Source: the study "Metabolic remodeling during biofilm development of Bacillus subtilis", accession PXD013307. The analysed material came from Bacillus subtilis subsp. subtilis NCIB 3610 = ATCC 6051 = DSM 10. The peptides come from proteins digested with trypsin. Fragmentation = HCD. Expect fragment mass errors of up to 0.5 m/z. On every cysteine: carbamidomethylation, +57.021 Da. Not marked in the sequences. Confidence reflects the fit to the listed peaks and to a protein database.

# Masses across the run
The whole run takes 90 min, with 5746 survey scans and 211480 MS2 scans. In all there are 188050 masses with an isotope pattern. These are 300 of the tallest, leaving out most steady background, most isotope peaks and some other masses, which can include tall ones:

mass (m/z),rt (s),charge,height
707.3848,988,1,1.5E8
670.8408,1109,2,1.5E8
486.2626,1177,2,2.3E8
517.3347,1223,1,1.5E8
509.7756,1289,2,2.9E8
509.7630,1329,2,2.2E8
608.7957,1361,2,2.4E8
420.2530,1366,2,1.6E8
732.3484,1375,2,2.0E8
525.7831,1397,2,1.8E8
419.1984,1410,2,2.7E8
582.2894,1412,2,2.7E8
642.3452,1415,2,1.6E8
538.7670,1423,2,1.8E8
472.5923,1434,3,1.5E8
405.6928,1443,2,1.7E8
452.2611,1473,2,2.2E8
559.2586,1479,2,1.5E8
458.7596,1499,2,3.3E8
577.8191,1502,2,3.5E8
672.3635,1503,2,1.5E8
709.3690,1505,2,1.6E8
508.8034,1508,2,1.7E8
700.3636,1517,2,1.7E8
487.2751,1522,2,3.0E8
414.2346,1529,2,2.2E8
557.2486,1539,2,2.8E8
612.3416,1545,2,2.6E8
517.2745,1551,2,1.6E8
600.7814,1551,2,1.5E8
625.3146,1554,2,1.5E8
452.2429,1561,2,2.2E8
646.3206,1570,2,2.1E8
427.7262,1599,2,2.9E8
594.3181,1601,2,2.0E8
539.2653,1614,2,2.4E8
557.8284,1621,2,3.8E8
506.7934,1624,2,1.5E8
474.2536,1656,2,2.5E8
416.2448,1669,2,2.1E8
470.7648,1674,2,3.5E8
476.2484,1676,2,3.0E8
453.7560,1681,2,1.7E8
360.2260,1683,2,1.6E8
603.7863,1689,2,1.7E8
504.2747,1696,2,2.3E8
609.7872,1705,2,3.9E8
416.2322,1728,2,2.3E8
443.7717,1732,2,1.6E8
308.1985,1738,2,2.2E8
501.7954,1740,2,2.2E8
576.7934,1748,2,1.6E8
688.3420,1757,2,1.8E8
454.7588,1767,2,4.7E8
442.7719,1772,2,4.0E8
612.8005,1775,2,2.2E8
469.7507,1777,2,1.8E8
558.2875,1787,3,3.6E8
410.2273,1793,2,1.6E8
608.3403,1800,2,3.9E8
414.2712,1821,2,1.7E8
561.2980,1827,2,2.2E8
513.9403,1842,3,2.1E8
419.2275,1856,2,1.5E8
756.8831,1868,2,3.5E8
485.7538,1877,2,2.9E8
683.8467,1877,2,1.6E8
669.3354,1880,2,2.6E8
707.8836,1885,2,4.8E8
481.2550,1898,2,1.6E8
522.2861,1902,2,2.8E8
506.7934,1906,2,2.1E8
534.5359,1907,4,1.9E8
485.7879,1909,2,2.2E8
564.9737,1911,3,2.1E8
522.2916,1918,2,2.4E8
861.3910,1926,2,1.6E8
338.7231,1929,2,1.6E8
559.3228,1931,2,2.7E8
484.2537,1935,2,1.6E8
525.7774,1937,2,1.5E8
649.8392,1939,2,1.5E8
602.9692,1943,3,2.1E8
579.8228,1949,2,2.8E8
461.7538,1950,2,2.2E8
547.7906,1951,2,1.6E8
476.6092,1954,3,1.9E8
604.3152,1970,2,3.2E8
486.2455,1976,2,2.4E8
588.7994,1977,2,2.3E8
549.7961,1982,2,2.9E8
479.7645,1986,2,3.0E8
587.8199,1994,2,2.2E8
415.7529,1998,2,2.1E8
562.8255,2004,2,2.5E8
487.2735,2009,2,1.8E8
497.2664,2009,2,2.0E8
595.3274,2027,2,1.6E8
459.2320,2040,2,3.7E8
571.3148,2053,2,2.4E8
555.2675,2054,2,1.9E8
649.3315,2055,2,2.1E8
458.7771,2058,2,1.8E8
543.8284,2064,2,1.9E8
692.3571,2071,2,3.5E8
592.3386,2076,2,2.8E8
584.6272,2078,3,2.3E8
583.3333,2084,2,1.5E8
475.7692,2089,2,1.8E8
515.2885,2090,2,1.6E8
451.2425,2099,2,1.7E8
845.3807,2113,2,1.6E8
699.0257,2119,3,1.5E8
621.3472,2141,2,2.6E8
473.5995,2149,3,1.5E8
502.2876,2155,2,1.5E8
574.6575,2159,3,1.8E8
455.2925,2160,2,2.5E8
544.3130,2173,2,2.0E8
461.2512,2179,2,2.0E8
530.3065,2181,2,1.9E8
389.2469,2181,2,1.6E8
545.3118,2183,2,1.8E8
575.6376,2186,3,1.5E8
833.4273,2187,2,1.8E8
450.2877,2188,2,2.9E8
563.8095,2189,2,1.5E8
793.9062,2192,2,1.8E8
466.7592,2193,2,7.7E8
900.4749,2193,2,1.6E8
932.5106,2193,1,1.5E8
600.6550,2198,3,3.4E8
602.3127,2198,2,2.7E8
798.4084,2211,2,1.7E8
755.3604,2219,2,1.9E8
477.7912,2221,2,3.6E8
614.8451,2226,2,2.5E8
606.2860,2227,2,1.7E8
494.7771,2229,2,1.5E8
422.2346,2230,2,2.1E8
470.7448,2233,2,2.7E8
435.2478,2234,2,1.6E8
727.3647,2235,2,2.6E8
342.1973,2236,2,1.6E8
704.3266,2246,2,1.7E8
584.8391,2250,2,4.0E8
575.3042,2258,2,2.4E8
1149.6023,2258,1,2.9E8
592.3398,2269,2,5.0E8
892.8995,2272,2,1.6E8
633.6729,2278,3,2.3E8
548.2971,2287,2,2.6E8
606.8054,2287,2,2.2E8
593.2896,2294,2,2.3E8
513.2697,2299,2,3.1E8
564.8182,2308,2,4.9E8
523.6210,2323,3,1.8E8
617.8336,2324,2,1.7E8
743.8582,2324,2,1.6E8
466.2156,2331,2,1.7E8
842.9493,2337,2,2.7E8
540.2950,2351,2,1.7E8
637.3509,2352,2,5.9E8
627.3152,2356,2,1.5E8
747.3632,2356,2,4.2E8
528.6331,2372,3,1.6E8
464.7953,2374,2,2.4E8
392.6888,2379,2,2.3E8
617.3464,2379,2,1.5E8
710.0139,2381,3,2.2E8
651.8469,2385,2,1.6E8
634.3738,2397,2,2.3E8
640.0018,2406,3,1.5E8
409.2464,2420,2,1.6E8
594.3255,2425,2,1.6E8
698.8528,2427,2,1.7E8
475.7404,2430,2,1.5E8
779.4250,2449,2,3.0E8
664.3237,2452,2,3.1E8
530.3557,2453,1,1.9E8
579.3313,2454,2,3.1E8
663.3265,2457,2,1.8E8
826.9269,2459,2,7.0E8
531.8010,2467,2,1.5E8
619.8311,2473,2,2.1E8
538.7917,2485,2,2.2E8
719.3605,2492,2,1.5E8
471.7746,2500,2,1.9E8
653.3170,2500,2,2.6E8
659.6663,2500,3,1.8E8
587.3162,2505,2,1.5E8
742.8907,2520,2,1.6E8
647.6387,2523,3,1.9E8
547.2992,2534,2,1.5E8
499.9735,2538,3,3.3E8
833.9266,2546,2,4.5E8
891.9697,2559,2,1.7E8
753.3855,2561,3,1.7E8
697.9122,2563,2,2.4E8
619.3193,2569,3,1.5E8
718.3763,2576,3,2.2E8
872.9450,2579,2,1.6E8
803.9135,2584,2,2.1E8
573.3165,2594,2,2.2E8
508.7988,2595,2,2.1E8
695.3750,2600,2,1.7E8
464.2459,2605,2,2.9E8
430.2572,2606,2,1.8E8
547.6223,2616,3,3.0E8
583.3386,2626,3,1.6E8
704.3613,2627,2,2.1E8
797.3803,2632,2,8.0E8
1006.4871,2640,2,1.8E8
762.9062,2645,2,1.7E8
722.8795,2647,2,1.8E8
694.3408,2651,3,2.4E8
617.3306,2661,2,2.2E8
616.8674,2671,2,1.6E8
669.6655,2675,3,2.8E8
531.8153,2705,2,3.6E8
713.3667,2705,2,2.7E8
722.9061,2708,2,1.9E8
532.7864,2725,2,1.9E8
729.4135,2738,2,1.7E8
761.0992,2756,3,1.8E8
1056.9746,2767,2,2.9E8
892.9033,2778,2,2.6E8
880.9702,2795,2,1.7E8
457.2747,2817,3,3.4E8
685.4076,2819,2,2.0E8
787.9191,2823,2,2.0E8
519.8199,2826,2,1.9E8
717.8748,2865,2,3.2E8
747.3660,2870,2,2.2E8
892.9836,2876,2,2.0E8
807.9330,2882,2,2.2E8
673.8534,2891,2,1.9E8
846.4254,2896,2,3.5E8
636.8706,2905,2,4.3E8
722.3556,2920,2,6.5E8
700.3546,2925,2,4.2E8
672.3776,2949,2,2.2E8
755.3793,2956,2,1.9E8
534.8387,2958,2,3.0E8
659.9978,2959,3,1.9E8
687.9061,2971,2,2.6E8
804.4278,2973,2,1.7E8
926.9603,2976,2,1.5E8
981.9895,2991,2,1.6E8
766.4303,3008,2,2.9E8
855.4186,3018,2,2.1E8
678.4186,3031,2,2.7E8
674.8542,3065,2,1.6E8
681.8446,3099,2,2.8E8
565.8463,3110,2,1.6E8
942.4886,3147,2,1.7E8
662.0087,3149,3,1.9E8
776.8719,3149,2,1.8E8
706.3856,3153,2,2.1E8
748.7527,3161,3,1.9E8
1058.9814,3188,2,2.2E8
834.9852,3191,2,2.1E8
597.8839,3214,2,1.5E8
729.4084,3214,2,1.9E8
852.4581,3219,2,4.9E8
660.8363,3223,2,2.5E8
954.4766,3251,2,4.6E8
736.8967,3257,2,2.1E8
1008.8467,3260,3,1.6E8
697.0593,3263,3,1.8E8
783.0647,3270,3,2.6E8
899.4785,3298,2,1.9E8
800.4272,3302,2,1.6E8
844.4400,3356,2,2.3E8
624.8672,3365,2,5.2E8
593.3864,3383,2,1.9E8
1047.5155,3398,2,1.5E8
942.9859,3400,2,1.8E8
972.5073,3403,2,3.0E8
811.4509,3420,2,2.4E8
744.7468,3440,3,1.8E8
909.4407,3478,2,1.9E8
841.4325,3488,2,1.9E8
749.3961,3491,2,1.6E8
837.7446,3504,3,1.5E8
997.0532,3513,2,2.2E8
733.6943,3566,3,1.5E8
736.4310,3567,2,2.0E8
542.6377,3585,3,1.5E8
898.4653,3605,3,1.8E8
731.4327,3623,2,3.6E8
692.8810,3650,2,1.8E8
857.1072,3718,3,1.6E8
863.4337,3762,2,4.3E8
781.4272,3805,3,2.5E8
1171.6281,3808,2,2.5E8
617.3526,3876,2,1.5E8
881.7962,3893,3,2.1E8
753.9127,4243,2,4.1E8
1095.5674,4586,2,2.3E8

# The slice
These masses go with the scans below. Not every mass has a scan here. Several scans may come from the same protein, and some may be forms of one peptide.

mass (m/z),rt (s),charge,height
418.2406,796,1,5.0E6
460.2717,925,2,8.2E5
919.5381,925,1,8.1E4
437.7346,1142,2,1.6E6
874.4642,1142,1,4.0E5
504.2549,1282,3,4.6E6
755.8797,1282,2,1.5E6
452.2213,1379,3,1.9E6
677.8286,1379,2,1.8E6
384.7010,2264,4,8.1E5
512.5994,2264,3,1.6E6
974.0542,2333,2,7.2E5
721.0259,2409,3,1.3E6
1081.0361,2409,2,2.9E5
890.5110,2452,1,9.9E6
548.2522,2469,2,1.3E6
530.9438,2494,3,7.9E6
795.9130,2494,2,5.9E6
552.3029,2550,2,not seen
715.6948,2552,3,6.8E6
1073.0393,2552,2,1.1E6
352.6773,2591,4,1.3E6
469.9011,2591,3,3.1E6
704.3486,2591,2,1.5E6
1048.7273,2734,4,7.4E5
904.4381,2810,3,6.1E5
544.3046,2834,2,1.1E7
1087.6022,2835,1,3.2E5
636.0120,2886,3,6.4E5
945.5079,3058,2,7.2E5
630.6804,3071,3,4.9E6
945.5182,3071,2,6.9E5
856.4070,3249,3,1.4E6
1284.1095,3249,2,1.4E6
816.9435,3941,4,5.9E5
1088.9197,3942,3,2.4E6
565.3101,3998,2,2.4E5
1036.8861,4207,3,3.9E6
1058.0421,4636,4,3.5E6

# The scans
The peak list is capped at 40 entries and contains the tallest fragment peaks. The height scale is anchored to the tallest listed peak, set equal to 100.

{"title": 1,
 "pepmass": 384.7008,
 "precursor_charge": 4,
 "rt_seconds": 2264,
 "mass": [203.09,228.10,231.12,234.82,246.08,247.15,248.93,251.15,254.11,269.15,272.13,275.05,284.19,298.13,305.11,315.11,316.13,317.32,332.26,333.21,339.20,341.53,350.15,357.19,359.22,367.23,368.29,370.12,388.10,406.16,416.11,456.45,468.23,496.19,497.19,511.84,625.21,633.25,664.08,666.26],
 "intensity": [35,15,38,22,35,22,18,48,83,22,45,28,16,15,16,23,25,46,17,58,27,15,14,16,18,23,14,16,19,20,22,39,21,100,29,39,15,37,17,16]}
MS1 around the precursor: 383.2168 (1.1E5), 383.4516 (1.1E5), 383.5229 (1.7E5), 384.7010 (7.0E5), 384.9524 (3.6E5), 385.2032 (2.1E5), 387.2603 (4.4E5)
Proposed sequence: KGFYEFMHHLVK, 99%
Peak labels:
- 496.19: y4 or b4
- 333.21: b3
- 317.32: y5^2+
- 456.45: y7^2+
- 511.84: b8-H2O^2+ or y8-H2O^2+
- 633.25: y5
- 246.08: y2
- 316.13: b3-NH3
- 315.11: b3-H2O
- 359.22: y3
- 305.11: a3
- 625.21: b5
- 228.10: y2-H2O

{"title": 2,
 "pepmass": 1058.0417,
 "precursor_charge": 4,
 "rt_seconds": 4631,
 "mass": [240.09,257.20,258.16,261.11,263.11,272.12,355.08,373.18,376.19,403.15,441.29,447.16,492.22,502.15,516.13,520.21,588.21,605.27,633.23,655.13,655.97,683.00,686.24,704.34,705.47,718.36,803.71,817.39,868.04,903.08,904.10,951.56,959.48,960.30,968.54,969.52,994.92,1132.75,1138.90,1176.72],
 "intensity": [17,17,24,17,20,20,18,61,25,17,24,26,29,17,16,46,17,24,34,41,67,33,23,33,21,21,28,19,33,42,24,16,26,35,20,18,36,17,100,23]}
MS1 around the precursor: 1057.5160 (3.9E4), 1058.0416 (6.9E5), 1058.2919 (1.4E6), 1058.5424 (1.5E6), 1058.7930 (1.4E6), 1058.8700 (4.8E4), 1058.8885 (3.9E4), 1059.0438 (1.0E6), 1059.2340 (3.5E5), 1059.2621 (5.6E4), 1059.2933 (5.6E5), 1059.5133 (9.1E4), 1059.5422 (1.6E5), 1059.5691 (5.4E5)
Proposed sequence: TGVDFIALPCNTAHVYYEEIQQALSVPMLHIVEETIK, 90%
Peak labels:
- 373.18: b4
- 520.21: b5
- 633.23: b6
- 704.34: b7
- 492.22: a5
- 605.27: a6
- 258.16: b3
- 686.24: b7-H2O
- 718.36: y6
- 968.54: y8
- 817.39: b8
- 355.08: b4-H2O
- 502.15: b5-H2O
- 240.09: b3-H2O

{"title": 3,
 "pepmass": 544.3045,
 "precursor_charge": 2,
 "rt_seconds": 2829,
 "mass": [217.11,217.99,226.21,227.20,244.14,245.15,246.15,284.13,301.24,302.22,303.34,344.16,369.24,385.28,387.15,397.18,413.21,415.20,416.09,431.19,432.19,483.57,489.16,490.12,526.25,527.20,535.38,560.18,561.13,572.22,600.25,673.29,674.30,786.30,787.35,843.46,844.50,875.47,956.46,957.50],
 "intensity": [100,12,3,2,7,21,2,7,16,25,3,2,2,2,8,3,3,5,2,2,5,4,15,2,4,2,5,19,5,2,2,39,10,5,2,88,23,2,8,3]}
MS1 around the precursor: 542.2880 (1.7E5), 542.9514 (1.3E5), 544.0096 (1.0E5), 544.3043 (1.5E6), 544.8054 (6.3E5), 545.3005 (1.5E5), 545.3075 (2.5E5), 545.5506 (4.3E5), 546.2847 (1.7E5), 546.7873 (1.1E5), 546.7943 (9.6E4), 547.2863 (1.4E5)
Proposed sequence: MIGILAGMGPK, 99%
Peak labels:
- 217.11: a2
- 843.46: y9
- 673.29: y7
- 302.22: b3
- 245.15: b2
- 560.18: y6
- 301.24: y3
- 489.16: y5
- 674.30: y7 isotope
- 387.15: a4
- 956.46: y10
- 244.14: y2
- 432.19: y4
- 535.38: parent-H2O^2+
- 561.13: y6 isotope
- 786.30: y8
- 957.50: y10 isotope
- 397.18: b4-H2O
- 226.21: y2-H2O
- 490.12: y5 isotope

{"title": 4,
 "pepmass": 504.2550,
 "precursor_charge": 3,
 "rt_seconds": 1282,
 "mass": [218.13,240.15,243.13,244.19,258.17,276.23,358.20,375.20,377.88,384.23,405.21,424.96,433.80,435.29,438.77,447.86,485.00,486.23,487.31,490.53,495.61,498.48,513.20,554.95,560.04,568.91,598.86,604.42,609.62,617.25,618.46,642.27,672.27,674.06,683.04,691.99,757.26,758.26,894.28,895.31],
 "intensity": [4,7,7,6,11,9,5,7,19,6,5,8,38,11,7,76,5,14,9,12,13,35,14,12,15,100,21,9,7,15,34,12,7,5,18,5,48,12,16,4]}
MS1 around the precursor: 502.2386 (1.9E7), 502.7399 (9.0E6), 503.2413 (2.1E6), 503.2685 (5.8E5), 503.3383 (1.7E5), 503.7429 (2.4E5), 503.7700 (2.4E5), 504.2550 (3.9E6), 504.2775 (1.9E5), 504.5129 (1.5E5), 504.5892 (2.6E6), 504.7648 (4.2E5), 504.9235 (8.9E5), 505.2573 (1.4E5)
Proposed sequence: RLNEEDHLEVEK, 99%
Peak labels:
- 568.91: b9^2+
- 447.86: b7^2+
- 757.26: b6
- 498.48: parent-H2O^3+
- 618.46: b10^2+
- 377.88: y6^2+
- 683.04: b11^2+
- 894.28: b7
- 617.25: y5
- 486.23: y4-H2O
- 513.20: b4
- 642.27: b5
- 758.26: b6 isotope
- 435.29: y7^2+
- 258.17: y2-H2O
- 276.23: y2
- 375.20: y3
- 438.77: b7-H2O^2+
- 384.23: b3
- 358.20: y3-NH3
- 895.31: b7 isotope

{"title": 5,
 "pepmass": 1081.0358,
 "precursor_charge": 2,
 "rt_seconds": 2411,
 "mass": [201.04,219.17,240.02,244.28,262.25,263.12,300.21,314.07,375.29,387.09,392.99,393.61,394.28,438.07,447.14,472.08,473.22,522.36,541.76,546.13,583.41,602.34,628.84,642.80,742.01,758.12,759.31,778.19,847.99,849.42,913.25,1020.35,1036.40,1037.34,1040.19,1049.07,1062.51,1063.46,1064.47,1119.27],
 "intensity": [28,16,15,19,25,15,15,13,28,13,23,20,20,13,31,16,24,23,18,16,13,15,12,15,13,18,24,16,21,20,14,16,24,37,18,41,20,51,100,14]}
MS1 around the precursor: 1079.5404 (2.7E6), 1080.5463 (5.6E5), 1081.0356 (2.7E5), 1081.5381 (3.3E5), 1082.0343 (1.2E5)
Proposed sequence: TVVM(+15.99)VTHEQNEVQQFLDK, 99%
Peak labels:
- 447.14: b4
- 375.29: y3
- 201.04: b2
- 262.25: y2
- 522.36: y4
- 758.12: y12^2+
- 778.19: y6
- 546.13: b5
- 300.21: b3
- 642.80: b11^2+
- 913.25: b8

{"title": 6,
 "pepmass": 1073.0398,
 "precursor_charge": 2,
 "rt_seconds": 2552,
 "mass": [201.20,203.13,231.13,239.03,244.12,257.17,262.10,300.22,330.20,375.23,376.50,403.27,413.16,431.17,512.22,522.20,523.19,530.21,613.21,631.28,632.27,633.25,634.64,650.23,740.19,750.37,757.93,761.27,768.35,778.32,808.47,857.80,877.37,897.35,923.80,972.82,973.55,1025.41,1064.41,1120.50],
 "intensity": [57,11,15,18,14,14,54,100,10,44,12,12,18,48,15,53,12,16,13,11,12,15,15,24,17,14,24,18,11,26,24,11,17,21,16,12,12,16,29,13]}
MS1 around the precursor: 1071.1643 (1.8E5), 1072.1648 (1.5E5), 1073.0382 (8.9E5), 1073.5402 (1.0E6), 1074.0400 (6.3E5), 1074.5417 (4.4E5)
Relative to scan 5, the neutral mass is about 15.99 Da lighter. Recurring here: scan 5's b2, b3, y2, y3, y4, y6 and y12^2+. Shifted by that mass: scan 5's b4 to 431.17, b5 to 530.21, b8 to 897.35.
Proposed sequence: TVVMVTHEQNEVQQFLDK, 99%
Peak labels:
- 300.22: b3
- 201.20: b2
- 262.10: y2
- 522.20: y4
- 431.17: b4
- 375.23: y3
- 778.32: y6
- 757.93: y12^2+
- 808.47: y13^2+
- 650.23: y5
- 897.35: b8
- 413.16: b4-H2O
- 761.27: y6-NH3
- 877.37: y7
- 530.21: b5
- 1025.41: b9
- 512.22: b5-H2O
- 633.25: y5-NH3
- 244.12: y2-H2O
- 750.37: b7-H2O
- 613.21: b6-H2O
- 1120.50: y9
- 523.19: y4 isotope
- 972.82: y16^2+
- 632.27: y5-H2O
- 768.35: b7
- 857.80: y14^2+
- 631.28: b6

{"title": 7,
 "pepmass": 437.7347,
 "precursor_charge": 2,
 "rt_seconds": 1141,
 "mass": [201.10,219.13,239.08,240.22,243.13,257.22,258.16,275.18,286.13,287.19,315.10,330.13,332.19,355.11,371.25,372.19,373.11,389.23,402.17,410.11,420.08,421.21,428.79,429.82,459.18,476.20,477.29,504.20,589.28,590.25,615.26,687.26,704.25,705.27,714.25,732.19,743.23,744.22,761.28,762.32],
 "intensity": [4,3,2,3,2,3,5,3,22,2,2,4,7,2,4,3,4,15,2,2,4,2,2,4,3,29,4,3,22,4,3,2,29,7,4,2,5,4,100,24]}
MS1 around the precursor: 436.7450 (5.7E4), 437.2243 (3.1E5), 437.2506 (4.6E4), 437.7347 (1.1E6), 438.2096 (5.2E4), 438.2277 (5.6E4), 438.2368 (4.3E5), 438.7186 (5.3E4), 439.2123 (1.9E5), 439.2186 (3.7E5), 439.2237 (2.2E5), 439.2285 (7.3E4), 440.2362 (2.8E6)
Proposed sequence: IGDLSGGQK, 99%
Peak labels:
- 761.28: y8
- 476.20: y5
- 704.25: y7
- 762.32: y8 isotope
- 286.13: b3
- 589.28: y6
- 389.23: y4
- 332.19: y3
- 705.27: y7 isotope
- 477.29: y5 isotope
- 590.25: y6 isotope
- 459.18: y5-NH3
- 275.18: y2
- 257.22: y2-H2O
- 315.10: y3-NH3
- 687.26: y7-NH3

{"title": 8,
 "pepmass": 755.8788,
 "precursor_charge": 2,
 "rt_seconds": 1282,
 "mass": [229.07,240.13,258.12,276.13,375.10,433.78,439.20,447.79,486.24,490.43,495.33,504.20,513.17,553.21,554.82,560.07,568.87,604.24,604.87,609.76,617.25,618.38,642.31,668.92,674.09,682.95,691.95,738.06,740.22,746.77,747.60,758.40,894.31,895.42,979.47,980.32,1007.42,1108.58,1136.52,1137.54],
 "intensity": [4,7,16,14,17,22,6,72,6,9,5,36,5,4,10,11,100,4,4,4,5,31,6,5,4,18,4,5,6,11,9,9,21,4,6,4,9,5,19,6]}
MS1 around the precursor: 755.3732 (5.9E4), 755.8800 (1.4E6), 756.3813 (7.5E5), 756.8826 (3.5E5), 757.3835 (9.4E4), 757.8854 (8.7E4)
The same neutral mass as scan 4, at another charge and at about the same time. The peaks in common include scan 4's b7, b7^2+, b9^2+, b10^2+, b11^2+, y2, y3 and y5.
Proposed sequence: RLNEEDHLEVEK, 99%
Peak labels:
- 568.87: b9^2+
- 447.79: b7^2+
- 504.20: y4
- 618.38: b10^2+
- 894.31: b7
- 1136.52: b9
- 682.95: b11^2+
- 375.10: y3
- 258.12: y2-H2O
- 276.13: y2
- 746.77: parent-H2O^2+
- 1007.42: b8
- 1137.54: b9 isotope
- 486.24: y4-H2O
- 740.22: b6-NH3
- 979.47: a8
- 642.31: b5
- 513.17: b4
- 1108.58: a9
- 668.92: y11-H2O^2+
- 617.25: y5
- 895.42: b7 isotope

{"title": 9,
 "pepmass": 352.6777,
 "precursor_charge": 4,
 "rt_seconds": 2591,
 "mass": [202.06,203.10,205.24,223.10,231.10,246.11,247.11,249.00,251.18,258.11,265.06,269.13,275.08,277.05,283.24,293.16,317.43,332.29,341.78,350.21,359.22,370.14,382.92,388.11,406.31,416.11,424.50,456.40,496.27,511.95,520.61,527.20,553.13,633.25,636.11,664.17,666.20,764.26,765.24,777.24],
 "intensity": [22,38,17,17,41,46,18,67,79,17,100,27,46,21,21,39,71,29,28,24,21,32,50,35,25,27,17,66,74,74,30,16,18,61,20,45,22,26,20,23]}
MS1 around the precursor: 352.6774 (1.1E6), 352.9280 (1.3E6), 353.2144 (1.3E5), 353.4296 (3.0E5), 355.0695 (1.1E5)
Relative to scan 1, the neutral mass is about 128.09 Da lighter. Shared peaks include scan 1's y2, y3, y5, y5^2+ and y7^2+.
Proposed sequence: GFYEFMHHLVK, 99%
Peak labels:
- 496.27: y4
- 317.43: y5^2+
- 456.40: y7^2+
- 633.25: y5
- 382.92: y6^2+
- 246.11: y2
- 388.11: b6^2+
- 520.61: y8^2+
- 764.26: y6
- 359.22: y3

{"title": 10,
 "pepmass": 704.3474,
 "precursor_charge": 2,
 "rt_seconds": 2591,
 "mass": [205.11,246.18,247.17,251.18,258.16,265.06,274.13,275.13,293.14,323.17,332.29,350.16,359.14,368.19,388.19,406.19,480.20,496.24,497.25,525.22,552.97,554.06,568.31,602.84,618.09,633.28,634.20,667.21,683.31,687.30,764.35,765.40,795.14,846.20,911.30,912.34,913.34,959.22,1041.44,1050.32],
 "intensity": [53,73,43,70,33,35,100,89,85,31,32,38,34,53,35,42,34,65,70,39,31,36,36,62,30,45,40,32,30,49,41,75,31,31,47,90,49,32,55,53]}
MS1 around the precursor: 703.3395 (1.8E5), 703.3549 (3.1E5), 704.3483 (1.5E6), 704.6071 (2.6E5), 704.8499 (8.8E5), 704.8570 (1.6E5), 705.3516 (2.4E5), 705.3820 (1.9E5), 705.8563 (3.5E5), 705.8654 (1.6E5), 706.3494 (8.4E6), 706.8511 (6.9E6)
Same neutral mass as scan 9, in a different charge state and at about the same time. The peaks in common include that scan's y2, y3, y4, y5 and y6.
Proposed sequence: GFYEFMHHLVK, 99%
Peak labels:
- 912.34: b7
- 246.18: y2
- 497.25: b4
- 496.24: y4
- 368.19: b3
- 205.11: b2
- 913.34: b7 isotope
- 911.30: y7
- 633.28: y5
- 764.35: y6
- 350.16: b3-H2O
- 359.14: y3

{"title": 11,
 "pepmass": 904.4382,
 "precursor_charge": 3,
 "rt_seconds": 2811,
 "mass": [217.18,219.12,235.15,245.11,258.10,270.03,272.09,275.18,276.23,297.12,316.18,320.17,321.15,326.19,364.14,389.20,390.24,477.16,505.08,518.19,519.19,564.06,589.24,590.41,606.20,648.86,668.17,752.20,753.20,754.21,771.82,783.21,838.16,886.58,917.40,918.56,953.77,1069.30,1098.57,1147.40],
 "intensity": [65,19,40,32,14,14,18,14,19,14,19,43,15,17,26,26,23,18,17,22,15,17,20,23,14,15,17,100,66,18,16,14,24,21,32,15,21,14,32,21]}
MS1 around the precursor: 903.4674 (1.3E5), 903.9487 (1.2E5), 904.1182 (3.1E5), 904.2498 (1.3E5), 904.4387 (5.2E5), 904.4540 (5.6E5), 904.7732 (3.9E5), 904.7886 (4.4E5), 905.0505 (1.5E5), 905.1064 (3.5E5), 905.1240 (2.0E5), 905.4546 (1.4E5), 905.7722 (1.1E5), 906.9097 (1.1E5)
Proposed sequence: MLASNPDLLM(+15.99)LDEPTTAVDYDSRK, 90%
Peak labels:
- 217.18: a2
- 245.11: b2
- 316.18: b3
- 477.16: y8^2+
- 505.08: y4
- 668.17: y5
- 783.21: y6

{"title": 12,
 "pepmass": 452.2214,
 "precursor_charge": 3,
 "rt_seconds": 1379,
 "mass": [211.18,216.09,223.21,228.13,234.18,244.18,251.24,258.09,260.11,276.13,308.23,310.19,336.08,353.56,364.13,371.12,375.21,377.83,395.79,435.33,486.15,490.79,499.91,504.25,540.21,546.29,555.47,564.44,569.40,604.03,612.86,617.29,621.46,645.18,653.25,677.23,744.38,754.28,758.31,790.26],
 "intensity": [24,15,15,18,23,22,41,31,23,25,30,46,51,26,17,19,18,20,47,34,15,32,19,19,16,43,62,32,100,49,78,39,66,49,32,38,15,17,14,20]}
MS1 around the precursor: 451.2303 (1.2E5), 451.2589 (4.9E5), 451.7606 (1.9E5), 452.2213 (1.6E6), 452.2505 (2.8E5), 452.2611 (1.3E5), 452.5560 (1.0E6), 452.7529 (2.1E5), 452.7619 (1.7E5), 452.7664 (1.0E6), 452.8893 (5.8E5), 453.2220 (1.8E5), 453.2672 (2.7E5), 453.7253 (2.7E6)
Compared with scan 8, this peptide measures about 156.10 Da lighter. The peaks in common include scan 8's y2, y3, y4 and y5. Moved by the same mass, divided by the ion's charge: scan 8's b5 to 486.15 (b4 here), b9^2+ to 490.79 (b8^2+ here), b10^2+ to 540.21 (b9^2+ here).
Proposed sequence: LNEEDHLEVEK, 99%
Peak labels:
- 621.46: y10^2+
- 617.29: y5
- 435.33: y7^2+
- 490.79: b8^2+
- 564.44: y9^2+
- 276.13: y2
- 211.18: b2-NH3
- 377.83: y6^2+
- 499.91: y8^2+
- 504.25: y4
- 228.13: b2
- 375.21: y3
- 754.28: y6
- 540.21: b9^2+
- 486.15: b4

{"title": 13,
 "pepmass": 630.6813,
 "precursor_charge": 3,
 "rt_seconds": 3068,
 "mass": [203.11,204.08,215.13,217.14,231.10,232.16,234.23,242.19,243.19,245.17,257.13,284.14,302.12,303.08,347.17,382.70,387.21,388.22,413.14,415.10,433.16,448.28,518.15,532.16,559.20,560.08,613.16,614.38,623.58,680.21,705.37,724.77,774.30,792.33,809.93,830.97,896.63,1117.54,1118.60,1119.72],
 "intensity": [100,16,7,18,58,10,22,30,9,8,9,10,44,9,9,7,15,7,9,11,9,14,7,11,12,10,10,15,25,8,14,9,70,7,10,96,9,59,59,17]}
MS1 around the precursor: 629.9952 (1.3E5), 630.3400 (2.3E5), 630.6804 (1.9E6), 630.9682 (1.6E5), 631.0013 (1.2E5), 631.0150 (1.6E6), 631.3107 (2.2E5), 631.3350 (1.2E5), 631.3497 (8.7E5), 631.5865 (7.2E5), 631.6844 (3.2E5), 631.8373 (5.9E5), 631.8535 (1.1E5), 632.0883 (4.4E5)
Proposed sequence: VMLGMLKPWEGTVTISK, 99%
Peak labels:
- 203.11: a2
- 774.30: y14^2+
- 1117.54: y10
- 231.10: b2
- 623.58: y11^2+
- 234.23: y2
- 217.14: y2-NH3
- 614.38: y11-H2O^2+
- 387.21: b7^2+
- 705.37: y7
- 448.28: y4
- 559.20: y10^2+
- 532.16: b5
- 347.17: y3
- 680.21: y12^2+

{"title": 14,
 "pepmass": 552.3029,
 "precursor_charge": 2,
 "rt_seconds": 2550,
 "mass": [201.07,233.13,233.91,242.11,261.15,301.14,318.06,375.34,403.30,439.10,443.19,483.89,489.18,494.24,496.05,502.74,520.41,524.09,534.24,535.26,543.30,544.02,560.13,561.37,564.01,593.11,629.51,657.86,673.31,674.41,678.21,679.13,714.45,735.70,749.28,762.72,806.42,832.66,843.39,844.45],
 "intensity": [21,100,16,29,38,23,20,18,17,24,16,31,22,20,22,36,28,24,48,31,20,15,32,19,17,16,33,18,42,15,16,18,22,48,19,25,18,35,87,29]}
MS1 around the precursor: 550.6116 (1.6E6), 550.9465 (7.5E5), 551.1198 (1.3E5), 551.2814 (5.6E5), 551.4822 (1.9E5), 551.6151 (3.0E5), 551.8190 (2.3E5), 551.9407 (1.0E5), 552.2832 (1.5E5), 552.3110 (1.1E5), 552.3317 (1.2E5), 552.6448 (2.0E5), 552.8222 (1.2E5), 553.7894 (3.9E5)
Relative to scan 3, this peptide measures about 16.00 Da heavier. The peaks in common include that scan's y3, y5, y6, y7 and y9. Shifted by that mass: scan 3's b2 to 261.15, b3 to 318.06.
Proposed sequence: M(+15.99)IGILAGMGPK, 99%
Peak labels:
- 233.13: a2
- 843.39: y9
- 673.31: y7
- 261.15: b2
- 560.13: y6
- 844.45: y9 isotope
- 301.14: y3
- 489.18: y5
- 318.06: b3
- 543.30: parent-H2O^2+
- 674.41: y7 isotope

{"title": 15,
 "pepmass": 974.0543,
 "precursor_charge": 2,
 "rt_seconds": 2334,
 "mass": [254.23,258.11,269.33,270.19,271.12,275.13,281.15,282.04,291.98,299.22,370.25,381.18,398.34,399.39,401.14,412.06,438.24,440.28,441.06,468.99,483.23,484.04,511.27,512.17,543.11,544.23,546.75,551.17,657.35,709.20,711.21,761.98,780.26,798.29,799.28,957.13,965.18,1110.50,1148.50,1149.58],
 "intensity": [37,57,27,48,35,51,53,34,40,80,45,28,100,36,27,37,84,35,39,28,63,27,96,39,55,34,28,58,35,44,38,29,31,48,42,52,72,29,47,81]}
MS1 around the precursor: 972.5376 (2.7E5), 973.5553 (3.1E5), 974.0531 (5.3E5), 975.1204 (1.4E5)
Proposed sequence: KAVVLGTEPTIQSAIYQK as its M+1 isotope, 90%
Peak labels:
- 398.34: b4
- 511.27: b5
- 438.24: y3
- 299.22: b3
- 551.17: y4
- 281.15: b3-H2O
- 275.13: y2
- 798.29: b8
- 1148.50: y10
- 709.20: y6
- 512.17: b5 isotope
- 399.39: b4 isotope
- 381.18: b4-NH3
- 546.75: b11-NH3^2+ or b11-H2O^2+

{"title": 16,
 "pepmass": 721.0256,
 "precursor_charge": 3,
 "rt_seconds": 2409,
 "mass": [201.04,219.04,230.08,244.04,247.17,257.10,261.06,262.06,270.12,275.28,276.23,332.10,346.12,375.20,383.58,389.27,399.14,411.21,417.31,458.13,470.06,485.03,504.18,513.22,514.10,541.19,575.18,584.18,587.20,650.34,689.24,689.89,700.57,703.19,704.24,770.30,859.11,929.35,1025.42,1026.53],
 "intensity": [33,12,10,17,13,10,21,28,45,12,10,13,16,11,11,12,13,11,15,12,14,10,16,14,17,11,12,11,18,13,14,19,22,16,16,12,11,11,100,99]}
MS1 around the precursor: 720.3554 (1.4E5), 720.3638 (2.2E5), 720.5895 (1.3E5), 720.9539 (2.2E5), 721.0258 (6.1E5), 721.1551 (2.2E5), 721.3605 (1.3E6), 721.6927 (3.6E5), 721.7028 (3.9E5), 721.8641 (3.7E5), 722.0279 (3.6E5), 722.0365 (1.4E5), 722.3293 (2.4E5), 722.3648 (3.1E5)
The same neutral mass as scan 5, at another charge and at about the same time. Recurring here: that scan's b2, y2 and y3.
Proposed sequence: TVVM(+15.99)VTHEQNEVQQFLDK, 90%
Peak labels:
- 201.04: b2
- 262.06: y2
- 244.04: y2-H2O
- 504.18: y4-H2O or y8^2+
- 689.24: y11^2+
- 650.34: y5
- 375.20: y3

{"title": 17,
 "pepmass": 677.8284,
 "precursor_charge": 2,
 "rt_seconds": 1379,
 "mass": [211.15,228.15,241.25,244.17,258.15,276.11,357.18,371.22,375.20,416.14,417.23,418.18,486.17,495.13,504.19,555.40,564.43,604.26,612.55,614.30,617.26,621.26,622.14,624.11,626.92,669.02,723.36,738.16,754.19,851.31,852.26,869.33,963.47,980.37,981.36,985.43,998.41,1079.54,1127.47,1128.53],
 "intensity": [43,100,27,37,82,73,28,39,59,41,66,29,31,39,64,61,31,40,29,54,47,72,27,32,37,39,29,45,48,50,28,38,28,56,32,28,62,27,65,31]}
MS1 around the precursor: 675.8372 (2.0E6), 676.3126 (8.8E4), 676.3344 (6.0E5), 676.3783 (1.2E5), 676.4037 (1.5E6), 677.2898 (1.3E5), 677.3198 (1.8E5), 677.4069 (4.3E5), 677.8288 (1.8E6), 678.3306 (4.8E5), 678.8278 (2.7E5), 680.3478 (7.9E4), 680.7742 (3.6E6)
Same neutral mass as scan 12, at another charge and at about the same time. The peaks in common include that scan's b4, y2, y3, y4, y5, y6, y9^2+ and y10^2+.
Proposed sequence: LNEEDHLEVEK, 99%
Peak labels:
- 228.15: b2
- 276.11: y2
- 621.26: y10^2+
- 1127.47: y9
- 504.19: y4
- 998.41: y8
- 375.20: y3
- 980.37: b8
- 851.31: b7
- 754.19: y6
- 617.26: y5
- 738.16: b6
- 669.02: parent-H2O^2+
- 869.33: y7
- 981.36: b8 isotope
- 564.43: y9^2+
- 1128.53: y9 isotope
- 486.17: b4
- 357.18: b3 or y3-H2O
- 852.26: b7 isotope
- 963.47: b8-NH3
- 1079.54: b9

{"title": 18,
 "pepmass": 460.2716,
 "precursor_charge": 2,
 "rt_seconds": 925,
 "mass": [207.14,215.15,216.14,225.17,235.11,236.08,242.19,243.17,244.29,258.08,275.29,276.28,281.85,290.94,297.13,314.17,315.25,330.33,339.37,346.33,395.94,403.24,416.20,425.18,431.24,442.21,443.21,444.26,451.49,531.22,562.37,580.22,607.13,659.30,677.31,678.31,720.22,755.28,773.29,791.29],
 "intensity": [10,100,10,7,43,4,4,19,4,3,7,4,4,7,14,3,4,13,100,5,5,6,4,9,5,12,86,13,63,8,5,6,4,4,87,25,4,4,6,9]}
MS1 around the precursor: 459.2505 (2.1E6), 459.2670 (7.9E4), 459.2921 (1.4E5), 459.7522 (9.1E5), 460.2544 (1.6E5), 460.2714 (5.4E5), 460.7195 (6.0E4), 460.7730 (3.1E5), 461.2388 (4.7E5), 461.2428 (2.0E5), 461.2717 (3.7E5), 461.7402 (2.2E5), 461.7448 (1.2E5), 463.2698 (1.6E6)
Proposed sequence: EIPHPAKK, 99%
Peak labels:
- 339.37: y6^2+
- 215.15: a2
- 677.31: y6
- 443.21: y4
- 451.49: parent-H2O^2+
- 678.31: y6 isotope
- 243.17: b2
- 444.26: y4 isotope
- 425.18: y4-H2O
- 225.17: b2-H2O
- 275.29: y2
- 580.22: y5
- 346.33: y3
- 659.30: y6-H2O
- 755.28: b7-H2O
- 258.08: y2-NH3

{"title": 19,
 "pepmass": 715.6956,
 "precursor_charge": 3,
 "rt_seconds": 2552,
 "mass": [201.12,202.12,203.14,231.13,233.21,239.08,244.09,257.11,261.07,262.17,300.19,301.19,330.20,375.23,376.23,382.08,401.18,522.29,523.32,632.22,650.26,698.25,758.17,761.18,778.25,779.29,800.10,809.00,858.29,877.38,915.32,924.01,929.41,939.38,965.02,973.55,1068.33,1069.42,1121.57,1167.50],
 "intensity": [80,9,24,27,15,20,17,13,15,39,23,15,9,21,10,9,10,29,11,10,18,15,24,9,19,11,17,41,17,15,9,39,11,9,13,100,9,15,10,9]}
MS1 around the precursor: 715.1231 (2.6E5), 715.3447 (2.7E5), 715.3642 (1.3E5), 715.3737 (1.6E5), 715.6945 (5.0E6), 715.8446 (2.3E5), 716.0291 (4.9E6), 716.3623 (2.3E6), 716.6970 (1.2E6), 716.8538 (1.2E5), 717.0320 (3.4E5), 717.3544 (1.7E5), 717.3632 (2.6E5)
The same neutral mass as scan 6, in a different charge state and at about the same time. The peaks in common include that scan's b3, y2, y3, y4, y5, y7, y12^2+ and y14^2+.
Proposed sequence: TVVMVTHEQNEVQQFLDK, 99%
Peak labels:
- 201.12: b2
- 262.17: y2
- 522.29: y4
- 758.17: y12^2+
- 300.19: b3
- 375.23: y3
- 650.26: y5
- 858.29: y14^2+
- 244.09: y2-H2O
- 877.38: y7
- 523.32: y4 isotope
- 1121.57: b10-H2O

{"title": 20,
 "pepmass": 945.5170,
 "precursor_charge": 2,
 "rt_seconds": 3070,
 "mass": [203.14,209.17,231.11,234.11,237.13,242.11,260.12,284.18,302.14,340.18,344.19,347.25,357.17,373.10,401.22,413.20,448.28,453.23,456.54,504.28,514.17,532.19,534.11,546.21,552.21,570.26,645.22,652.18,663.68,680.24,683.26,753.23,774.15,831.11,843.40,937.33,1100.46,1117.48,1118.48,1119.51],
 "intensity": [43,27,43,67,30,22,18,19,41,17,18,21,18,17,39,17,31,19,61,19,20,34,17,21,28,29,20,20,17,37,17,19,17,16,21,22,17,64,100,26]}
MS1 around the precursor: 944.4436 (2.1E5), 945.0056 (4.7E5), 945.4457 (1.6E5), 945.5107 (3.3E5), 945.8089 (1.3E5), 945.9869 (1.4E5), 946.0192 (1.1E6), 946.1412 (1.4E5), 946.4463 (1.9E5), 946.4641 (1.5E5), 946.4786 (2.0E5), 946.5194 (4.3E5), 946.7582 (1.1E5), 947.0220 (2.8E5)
The same neutral mass as scan 13, at another charge and at about the same time. Recurring here: that scan's b2, b5, y2, y3, y4, y10, y12^2+ and y14^2+.
Proposed sequence: VMLGMLKPWEGTVTISK, 99%
Peak labels:
- 234.11: y2
- 1117.48: y10
- 203.14: a2
- 231.11: b2
- 401.22: b4
- 680.24: y12^2+
- 532.19: b5
- 448.28: y4
- 347.25: y3
- 645.22: b6
- 514.17: b5-H2O
- 504.28: a5
- 344.19: b3
- 1100.46: y10-NH3
- 774.15: y14^2+

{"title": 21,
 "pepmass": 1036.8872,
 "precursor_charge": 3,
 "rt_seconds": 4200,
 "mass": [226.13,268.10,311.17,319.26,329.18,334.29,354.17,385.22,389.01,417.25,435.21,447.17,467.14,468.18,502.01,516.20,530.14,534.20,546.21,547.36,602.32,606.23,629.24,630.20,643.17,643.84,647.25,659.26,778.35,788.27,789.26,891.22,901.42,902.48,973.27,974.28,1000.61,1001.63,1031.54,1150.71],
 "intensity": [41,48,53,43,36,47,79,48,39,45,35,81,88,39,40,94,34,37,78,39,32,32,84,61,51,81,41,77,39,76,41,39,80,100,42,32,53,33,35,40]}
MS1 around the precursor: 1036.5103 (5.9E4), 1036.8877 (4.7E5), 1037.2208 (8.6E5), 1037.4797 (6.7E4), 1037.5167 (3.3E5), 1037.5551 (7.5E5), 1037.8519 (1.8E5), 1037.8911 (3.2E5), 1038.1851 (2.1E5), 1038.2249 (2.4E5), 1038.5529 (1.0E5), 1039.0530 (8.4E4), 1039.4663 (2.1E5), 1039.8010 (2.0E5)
Proposed sequence: LTIGYVPQQISSFNAGFPSTVLELVQSGR, 90%
Peak labels:
- 447.17: y4
- 901.42: y8
- 546.21: y5
- 659.26: y6
- 788.27: y7
- 1000.61: y9 or b9
- 385.22: b4
- 319.26: y3
- 789.26: y7 isotope
- 647.25: b6

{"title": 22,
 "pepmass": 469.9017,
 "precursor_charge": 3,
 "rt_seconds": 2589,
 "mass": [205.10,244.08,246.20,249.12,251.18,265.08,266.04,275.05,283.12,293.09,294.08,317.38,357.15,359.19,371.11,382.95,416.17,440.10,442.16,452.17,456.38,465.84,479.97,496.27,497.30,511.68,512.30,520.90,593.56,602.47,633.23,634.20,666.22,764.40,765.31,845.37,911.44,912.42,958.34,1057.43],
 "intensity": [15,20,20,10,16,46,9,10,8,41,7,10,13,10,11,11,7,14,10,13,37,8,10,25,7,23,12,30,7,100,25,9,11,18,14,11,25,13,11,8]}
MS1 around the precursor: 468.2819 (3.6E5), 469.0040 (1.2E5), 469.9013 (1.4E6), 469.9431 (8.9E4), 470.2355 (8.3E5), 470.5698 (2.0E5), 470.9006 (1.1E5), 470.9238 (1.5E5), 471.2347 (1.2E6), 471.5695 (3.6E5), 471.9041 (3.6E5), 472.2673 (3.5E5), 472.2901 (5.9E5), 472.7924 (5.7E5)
Same neutral mass as scan 9, in a different charge state and at about the same time. Recurring here: scan 9's y3, y4, y5, y5^2+, y6, y6^2+, y7^2+ and y8^2+.
Proposed sequence: GFYEFMHHLVK, 99%
Peak labels:
- 602.47: y9^2+
- 456.38: y7^2+
- 520.90: y8^2+
- 496.27: y4
- 911.44: y7
- 633.23: y5
- 246.20: y2
- 764.40: y6
- 205.10: b2
- 382.95: y6^2+
- 359.19: y3
- 317.38: y5^2+
- 249.12: b4^2+ or y4^2+
- 634.20: y5 isotope
- 593.56: y9-H2O^2+

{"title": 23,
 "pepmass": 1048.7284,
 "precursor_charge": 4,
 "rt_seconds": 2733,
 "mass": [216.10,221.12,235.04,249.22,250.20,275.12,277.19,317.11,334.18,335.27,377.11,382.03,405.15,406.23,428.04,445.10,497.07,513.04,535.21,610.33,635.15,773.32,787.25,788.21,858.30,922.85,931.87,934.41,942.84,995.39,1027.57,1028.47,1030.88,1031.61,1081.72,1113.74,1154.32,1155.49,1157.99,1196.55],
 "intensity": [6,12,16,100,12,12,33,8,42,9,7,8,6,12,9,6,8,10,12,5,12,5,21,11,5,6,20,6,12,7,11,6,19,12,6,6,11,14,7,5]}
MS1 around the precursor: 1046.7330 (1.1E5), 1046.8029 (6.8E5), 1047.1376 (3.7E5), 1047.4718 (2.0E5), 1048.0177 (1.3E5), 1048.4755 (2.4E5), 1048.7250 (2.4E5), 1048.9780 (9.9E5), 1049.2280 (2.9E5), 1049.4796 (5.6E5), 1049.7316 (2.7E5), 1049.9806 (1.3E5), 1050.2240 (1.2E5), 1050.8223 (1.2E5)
Proposed sequence: LYGASNDIDYPHMMIYSCPTPFYADRPIDHDEMKK as its M+1 isotope, 85%
Peak labels:
- 249.22: a2
- 334.18: b3
- 277.19: b2
- 787.25: y6
- 931.87: y15^2+
- 1030.88: y17^2+
- 406.23: y3
- 942.84: b16^2+
- 275.12: y2
- 535.21: y4
- 788.21: y6 isotope
- 1154.32: y19^2+
- 377.11: a4
- 405.15: b4
- 1081.72: y26^3+

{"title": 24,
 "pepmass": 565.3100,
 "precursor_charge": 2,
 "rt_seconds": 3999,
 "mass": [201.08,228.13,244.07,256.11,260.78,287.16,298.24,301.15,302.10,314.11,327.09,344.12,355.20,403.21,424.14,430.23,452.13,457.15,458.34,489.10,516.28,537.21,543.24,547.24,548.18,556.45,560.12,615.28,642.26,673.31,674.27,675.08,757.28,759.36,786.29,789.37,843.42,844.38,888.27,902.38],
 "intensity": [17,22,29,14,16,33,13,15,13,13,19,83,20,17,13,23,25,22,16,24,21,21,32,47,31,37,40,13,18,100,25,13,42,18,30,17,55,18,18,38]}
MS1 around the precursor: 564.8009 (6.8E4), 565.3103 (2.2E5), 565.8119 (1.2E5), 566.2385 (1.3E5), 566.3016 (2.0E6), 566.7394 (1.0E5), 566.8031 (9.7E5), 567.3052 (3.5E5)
Relative to scan 3, the neutral mass is about 42.01 Da heavier. The peaks in common include that scan's y2, y3, y5, y6, y7, y8 and y9. Shifted by that mass: that scan's b2 to 287.16, b3 to 344.12.
Proposed sequence: (+42.01)-MIGILAGMGPK, 99%
Peak labels:
- 673.31: y7
- 344.12: b3
- 843.42: y9
- 560.12: y6
- 556.45: parent-H2O^2+
- 287.16: b2
- 786.29: y8
- 244.07: y2
- 674.27: y7 isotope
- 489.10: y5
- 457.15: b4
- 844.38: y9 isotope
- 301.15: y3

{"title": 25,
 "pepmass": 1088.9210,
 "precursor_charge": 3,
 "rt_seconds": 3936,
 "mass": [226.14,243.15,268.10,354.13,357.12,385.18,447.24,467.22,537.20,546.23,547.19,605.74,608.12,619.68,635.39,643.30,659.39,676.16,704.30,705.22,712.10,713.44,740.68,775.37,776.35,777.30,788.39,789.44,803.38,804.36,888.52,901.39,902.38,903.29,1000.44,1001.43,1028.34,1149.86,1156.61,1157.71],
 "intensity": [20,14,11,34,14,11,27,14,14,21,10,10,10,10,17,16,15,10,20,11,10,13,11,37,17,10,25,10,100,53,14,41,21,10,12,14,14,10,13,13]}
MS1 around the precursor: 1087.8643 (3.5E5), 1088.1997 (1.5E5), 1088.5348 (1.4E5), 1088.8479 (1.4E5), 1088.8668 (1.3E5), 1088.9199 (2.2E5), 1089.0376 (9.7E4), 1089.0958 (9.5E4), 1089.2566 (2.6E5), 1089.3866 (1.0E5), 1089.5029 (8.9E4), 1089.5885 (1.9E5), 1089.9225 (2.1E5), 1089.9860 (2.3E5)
Compared with scan 21, the neutral mass is about 156.10 Da heavier. Shared peaks include scan 21's y4, y5, y6, y7 and y8. Moved by the same mass: that scan's b6 to 803.38 (b7 here).
Proposed sequence: RLTIGYVPQQISSFNAGFPSTVLELVQSGR, 90%
Peak labels:
- 803.38: b7
- 804.36: b7 isotope
- 901.39: y8
- 354.13: b3-NH3
- 447.24: y4
- 788.39: y7
- 546.23: y5
- 902.38: y8 isotope
- 704.30: b6
- 635.39: b11^2+
- 643.30: y12^2+
- 659.39: y6
- 467.22: b4-NH3
- 243.15: b4^2+
- 888.52: b16^2+
- 1156.61: b10
- 1000.44: y9
- 705.22: b6 isotope
- 789.44: y7 isotope
- 547.19: y5 isotope

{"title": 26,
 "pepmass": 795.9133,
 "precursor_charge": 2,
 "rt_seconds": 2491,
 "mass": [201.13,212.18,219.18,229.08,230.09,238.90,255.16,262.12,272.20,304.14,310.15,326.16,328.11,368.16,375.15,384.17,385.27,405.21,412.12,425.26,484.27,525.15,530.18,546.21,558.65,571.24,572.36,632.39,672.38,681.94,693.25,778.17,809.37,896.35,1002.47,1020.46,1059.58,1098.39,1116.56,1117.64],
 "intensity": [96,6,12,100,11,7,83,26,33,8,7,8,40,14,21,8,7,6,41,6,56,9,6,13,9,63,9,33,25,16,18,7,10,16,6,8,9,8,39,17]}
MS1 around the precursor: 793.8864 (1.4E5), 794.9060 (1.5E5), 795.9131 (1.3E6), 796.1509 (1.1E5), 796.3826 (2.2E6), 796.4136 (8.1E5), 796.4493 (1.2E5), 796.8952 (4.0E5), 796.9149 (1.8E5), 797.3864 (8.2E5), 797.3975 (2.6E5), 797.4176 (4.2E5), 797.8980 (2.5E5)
Proposed sequence: DIVFGYSHTPVLDK, 99%
Peak labels:
- 229.08: b2
- 201.13: a2
- 571.24: y5
- 328.11: b3
- 1116.56: y10
- 632.39: y11^2+
- 262.12: y2
- 672.38: y6
- 375.15: y3
- 1117.64: y10 isotope
- 681.94: y12^2+
- 896.35: y8
- 809.37: y7
- 1059.58: y9
- 572.36: y5 isotope
- 1020.46: b9
- 310.15: b3-H2O
- 1002.47: b9-H2O
- 530.18: y9^2+
- 405.21: y7^2+

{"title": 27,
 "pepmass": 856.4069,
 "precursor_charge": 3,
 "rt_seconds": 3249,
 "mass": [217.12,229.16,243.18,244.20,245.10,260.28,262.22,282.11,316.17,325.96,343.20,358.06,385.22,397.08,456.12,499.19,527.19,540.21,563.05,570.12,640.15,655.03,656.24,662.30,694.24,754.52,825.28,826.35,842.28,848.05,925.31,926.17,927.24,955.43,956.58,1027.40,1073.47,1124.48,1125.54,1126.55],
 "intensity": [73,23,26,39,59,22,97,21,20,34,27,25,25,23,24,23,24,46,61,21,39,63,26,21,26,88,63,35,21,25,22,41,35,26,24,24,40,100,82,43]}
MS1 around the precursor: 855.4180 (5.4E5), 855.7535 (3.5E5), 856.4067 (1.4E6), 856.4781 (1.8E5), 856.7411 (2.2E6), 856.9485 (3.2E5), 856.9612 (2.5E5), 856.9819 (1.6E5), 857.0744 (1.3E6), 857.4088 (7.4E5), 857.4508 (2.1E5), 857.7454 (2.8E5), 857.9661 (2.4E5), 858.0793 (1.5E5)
Proposed sequence: MLASNPDLLMLDEPTTAVDYDSR, 99%
Peak labels:
- 1124.48: y10
- 262.22: y2
- 754.52: y6
- 1125.54: y10 isotope
- 217.12: a2
- 825.28: y7
- 655.03: y5
- 563.05: y10^2+
- 245.10: b2
- 540.21: y4
- 926.17: y8
- 826.35: y7 isotope
- 955.43: b9
- 385.22: b4-H2O
- 1027.40: y9
- 499.19: b5-H2O
- 842.28: b8
- 316.17: b3

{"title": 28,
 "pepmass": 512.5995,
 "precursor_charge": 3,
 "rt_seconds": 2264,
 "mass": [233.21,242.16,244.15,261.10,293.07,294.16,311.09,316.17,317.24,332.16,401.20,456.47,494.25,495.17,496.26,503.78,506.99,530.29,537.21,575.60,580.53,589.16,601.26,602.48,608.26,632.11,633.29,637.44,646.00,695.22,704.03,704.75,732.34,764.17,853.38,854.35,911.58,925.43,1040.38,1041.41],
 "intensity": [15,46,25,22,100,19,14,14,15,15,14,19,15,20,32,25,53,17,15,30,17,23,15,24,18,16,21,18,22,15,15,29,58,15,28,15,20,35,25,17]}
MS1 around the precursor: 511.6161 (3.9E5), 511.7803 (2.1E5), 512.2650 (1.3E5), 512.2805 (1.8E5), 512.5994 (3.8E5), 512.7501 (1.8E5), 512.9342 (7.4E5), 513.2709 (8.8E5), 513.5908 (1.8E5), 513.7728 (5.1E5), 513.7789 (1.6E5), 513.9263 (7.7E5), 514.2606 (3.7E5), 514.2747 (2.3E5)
The same neutral mass as scan 1, at another charge and at about the same time. Shared peaks include scan 1's y5, y5^2+ and y7^2+.
Proposed sequence: KGFYEFMHHLVK, 99%
Peak labels:
- 496.26: y4
- 704.75: y11^2+
- 1040.38: b8 or y8
- 602.48: y9^2+
- 589.16: b9^2+
- 646.00: b10^2+
- 633.29: y5
- 456.47: y7^2+
- 608.26: b5-NH3
- 695.22: b11^2+ or y11-H2O^2+
- 317.24: y5^2+
- 316.17: b3-NH3

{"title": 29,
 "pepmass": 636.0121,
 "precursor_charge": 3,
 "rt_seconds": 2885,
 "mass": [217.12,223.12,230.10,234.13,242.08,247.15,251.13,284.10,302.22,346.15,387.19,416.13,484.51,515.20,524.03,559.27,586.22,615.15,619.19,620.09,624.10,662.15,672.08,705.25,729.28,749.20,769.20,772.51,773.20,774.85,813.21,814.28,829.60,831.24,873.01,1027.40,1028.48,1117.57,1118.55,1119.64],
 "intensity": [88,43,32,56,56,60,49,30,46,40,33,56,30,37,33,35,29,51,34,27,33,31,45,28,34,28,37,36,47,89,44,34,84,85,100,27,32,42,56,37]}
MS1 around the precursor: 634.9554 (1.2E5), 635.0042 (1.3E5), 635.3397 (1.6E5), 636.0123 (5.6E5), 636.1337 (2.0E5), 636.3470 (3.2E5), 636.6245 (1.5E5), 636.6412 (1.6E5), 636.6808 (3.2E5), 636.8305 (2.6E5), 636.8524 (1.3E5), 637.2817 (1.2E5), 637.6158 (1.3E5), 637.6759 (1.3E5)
Compared with scan 13, the neutral mass is about 15.99 Da heavier. Recurring here: that scan's y2, y7, y10 and y10^2+. Shifted by that mass: that scan's b2 to 247.15.
Proposed sequence: VM(+15.99)LGMLKPWEGTVTISK, 85%
Peak labels:
- 247.15: b2
- 416.13: y11^3+
- 234.13: y2
- 1117.57: y10
- 559.27: y10^2+
- 705.25: y7

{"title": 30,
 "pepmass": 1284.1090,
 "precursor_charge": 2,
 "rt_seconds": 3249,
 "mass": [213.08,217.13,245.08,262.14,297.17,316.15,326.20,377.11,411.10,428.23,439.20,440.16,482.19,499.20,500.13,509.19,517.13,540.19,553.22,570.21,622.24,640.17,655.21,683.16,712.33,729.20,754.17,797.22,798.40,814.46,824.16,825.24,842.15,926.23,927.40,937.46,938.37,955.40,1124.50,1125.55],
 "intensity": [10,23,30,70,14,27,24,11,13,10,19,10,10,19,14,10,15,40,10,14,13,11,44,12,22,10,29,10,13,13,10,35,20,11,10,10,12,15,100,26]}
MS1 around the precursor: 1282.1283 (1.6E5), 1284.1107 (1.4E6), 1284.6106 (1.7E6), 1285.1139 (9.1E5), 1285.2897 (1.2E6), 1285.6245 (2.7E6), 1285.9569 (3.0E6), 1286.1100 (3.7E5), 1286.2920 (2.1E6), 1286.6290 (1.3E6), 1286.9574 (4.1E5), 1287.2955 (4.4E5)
Same neutral mass as scan 27, in a different charge state and at about the same time. Recurring here: scan 27's b9, y2, y4, y5, y6, y7, y8 and y10.
Proposed sequence: MLASNPDLLMLDEPTTAVDYDSR, 99%
Peak labels:
- 1124.50: y10
- 262.14: y2
- 655.21: y5
- 540.19: y4
- 825.24: y7
- 245.08: b2
- 754.17: y6
- 316.15: b3
- 1125.55: y10 isotope
- 217.13: a2
- 712.33: b7-NH3
- 499.20: b5-H2O
- 517.13: b5
- 955.40: b9
- 938.37: b9-NH3
- 926.23: y8
- 377.11: y3
- 729.20: b7
- 937.46: b9-H2O

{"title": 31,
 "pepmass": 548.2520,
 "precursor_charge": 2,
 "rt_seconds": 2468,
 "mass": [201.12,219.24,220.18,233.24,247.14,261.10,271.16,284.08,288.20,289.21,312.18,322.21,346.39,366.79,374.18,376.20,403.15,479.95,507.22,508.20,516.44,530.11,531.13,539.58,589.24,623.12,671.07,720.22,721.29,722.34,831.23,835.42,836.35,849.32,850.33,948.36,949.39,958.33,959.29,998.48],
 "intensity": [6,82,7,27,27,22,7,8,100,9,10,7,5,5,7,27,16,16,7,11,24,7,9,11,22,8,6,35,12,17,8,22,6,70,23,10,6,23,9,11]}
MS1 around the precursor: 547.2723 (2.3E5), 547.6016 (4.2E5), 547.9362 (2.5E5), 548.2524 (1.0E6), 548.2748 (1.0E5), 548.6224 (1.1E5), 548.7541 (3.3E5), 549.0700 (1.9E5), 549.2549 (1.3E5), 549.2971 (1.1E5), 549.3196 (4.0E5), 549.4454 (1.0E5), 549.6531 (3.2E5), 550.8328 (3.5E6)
Proposed sequence: M(+15.99)VEMWDLR, 99%
Peak labels:
- 288.20: y2
- 219.24: a2
- 849.32: y6
- 720.22: y5
- 247.14: b2
- 376.20: b3
- 850.33: y6 isotope
- 589.24: y4
- 403.15: y3
- 721.29: y5 isotope
- 948.36: y7
- 831.23: y6-H2O
- 271.16: y2-NH3
- 507.22: b4
- 949.39: y7 isotope

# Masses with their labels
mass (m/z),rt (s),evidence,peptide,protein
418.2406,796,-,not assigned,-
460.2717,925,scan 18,EIPHPAKK,racX
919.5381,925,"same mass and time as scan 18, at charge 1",EIPHPAKK,racX
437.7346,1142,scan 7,IGDLSGGQK,znuC
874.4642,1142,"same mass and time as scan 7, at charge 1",IGDLSGGQK,znuC
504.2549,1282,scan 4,RLNEEDHLEVEK,znuC
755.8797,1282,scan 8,RLNEEDHLEVEK,znuC
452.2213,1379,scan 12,LNEEDHLEVEK,znuC
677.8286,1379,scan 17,LNEEDHLEVEK,znuC
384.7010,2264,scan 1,KGFYEFMHHLVK,znuC
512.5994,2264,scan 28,KGFYEFMHHLVK,znuC
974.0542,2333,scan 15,KAVVLGTEPTIQSAIYQK as its M+1 isotope,racX
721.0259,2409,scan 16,TVVM(+15.99)VTHEQNEVQQFLDK,znuC
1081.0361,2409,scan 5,TVVM(+15.99)VTHEQNEVQQFLDK,znuC
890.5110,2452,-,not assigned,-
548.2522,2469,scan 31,M(+15.99)VEMWDLR,znuC
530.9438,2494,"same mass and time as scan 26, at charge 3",DIVFGYSHTPVLDK,znuC
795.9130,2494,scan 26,DIVFGYSHTPVLDK,znuC
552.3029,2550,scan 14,M(+15.99)IGILAGMGPK,racX
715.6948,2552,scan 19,TVVMVTHEQNEVQQFLDK,znuC
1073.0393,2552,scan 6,TVVMVTHEQNEVQQFLDK,znuC
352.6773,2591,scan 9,GFYEFMHHLVK,znuC
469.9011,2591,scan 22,GFYEFMHHLVK,znuC
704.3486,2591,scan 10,GFYEFMHHLVK,znuC
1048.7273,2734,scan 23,LYGASNDIDYPHMMIYSCPTPFYADRPIDHDEMKK as its M+1 isotope,racX
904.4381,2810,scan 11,MLASNPDLLM(+15.99)LDEPTTAVDYDSRK,znuC
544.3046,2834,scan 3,MIGILAGMGPK,racX
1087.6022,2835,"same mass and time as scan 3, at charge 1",MIGILAGMGPK,racX
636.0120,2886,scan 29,VM(+15.99)LGMLKPWEGTVTISK,znuC
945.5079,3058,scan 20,VMLGMLKPWEGTVTISK,znuC
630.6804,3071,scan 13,VMLGMLKPWEGTVTISK,znuC
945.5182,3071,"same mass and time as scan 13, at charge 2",VMLGMLKPWEGTVTISK,znuC
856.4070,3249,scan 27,MLASNPDLLMLDEPTTAVDYDSR,znuC
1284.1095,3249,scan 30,MLASNPDLLMLDEPTTAVDYDSR,znuC
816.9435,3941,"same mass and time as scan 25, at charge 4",RLTIGYVPQQISSFNAGFPSTVLELVQSGR,znuC
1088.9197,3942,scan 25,RLTIGYVPQQISSFNAGFPSTVLELVQSGR,znuC
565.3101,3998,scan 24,(+42.01)-MIGILAGMGPK,racX
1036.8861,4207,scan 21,LTIGYVPQQISSFNAGFPSTVLELVQSGR,znuC
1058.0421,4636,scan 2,TGVDFIALPCNTAHVYYEEIQQALSVPMLHIVEETIK,racX

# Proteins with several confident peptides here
- Scans 1, 4, 5, 6, 7, 8, 9, 10, 11, 12, 13, 16, 17, 19, 20, 21, 22, 25, 26, 27, 28, 29, 30 and 31: 13 peptides of High-affinity zinc uptake system ATP-binding protein ZnuC (znuC, O34946). These scans cover residues 8-21, 48-64, 71-100, 109-120, 124-131, 135-143, 151-185 and 190-207 of its 231 residues.
- Scans 2, 3, 14, 15, 18, 23 and 24: 5 peptides of Broad specificity amino-acid racemase RacX (racX, P32960). These scans cover residues 1-11, 27-61 and 73-134 of its 227 residues.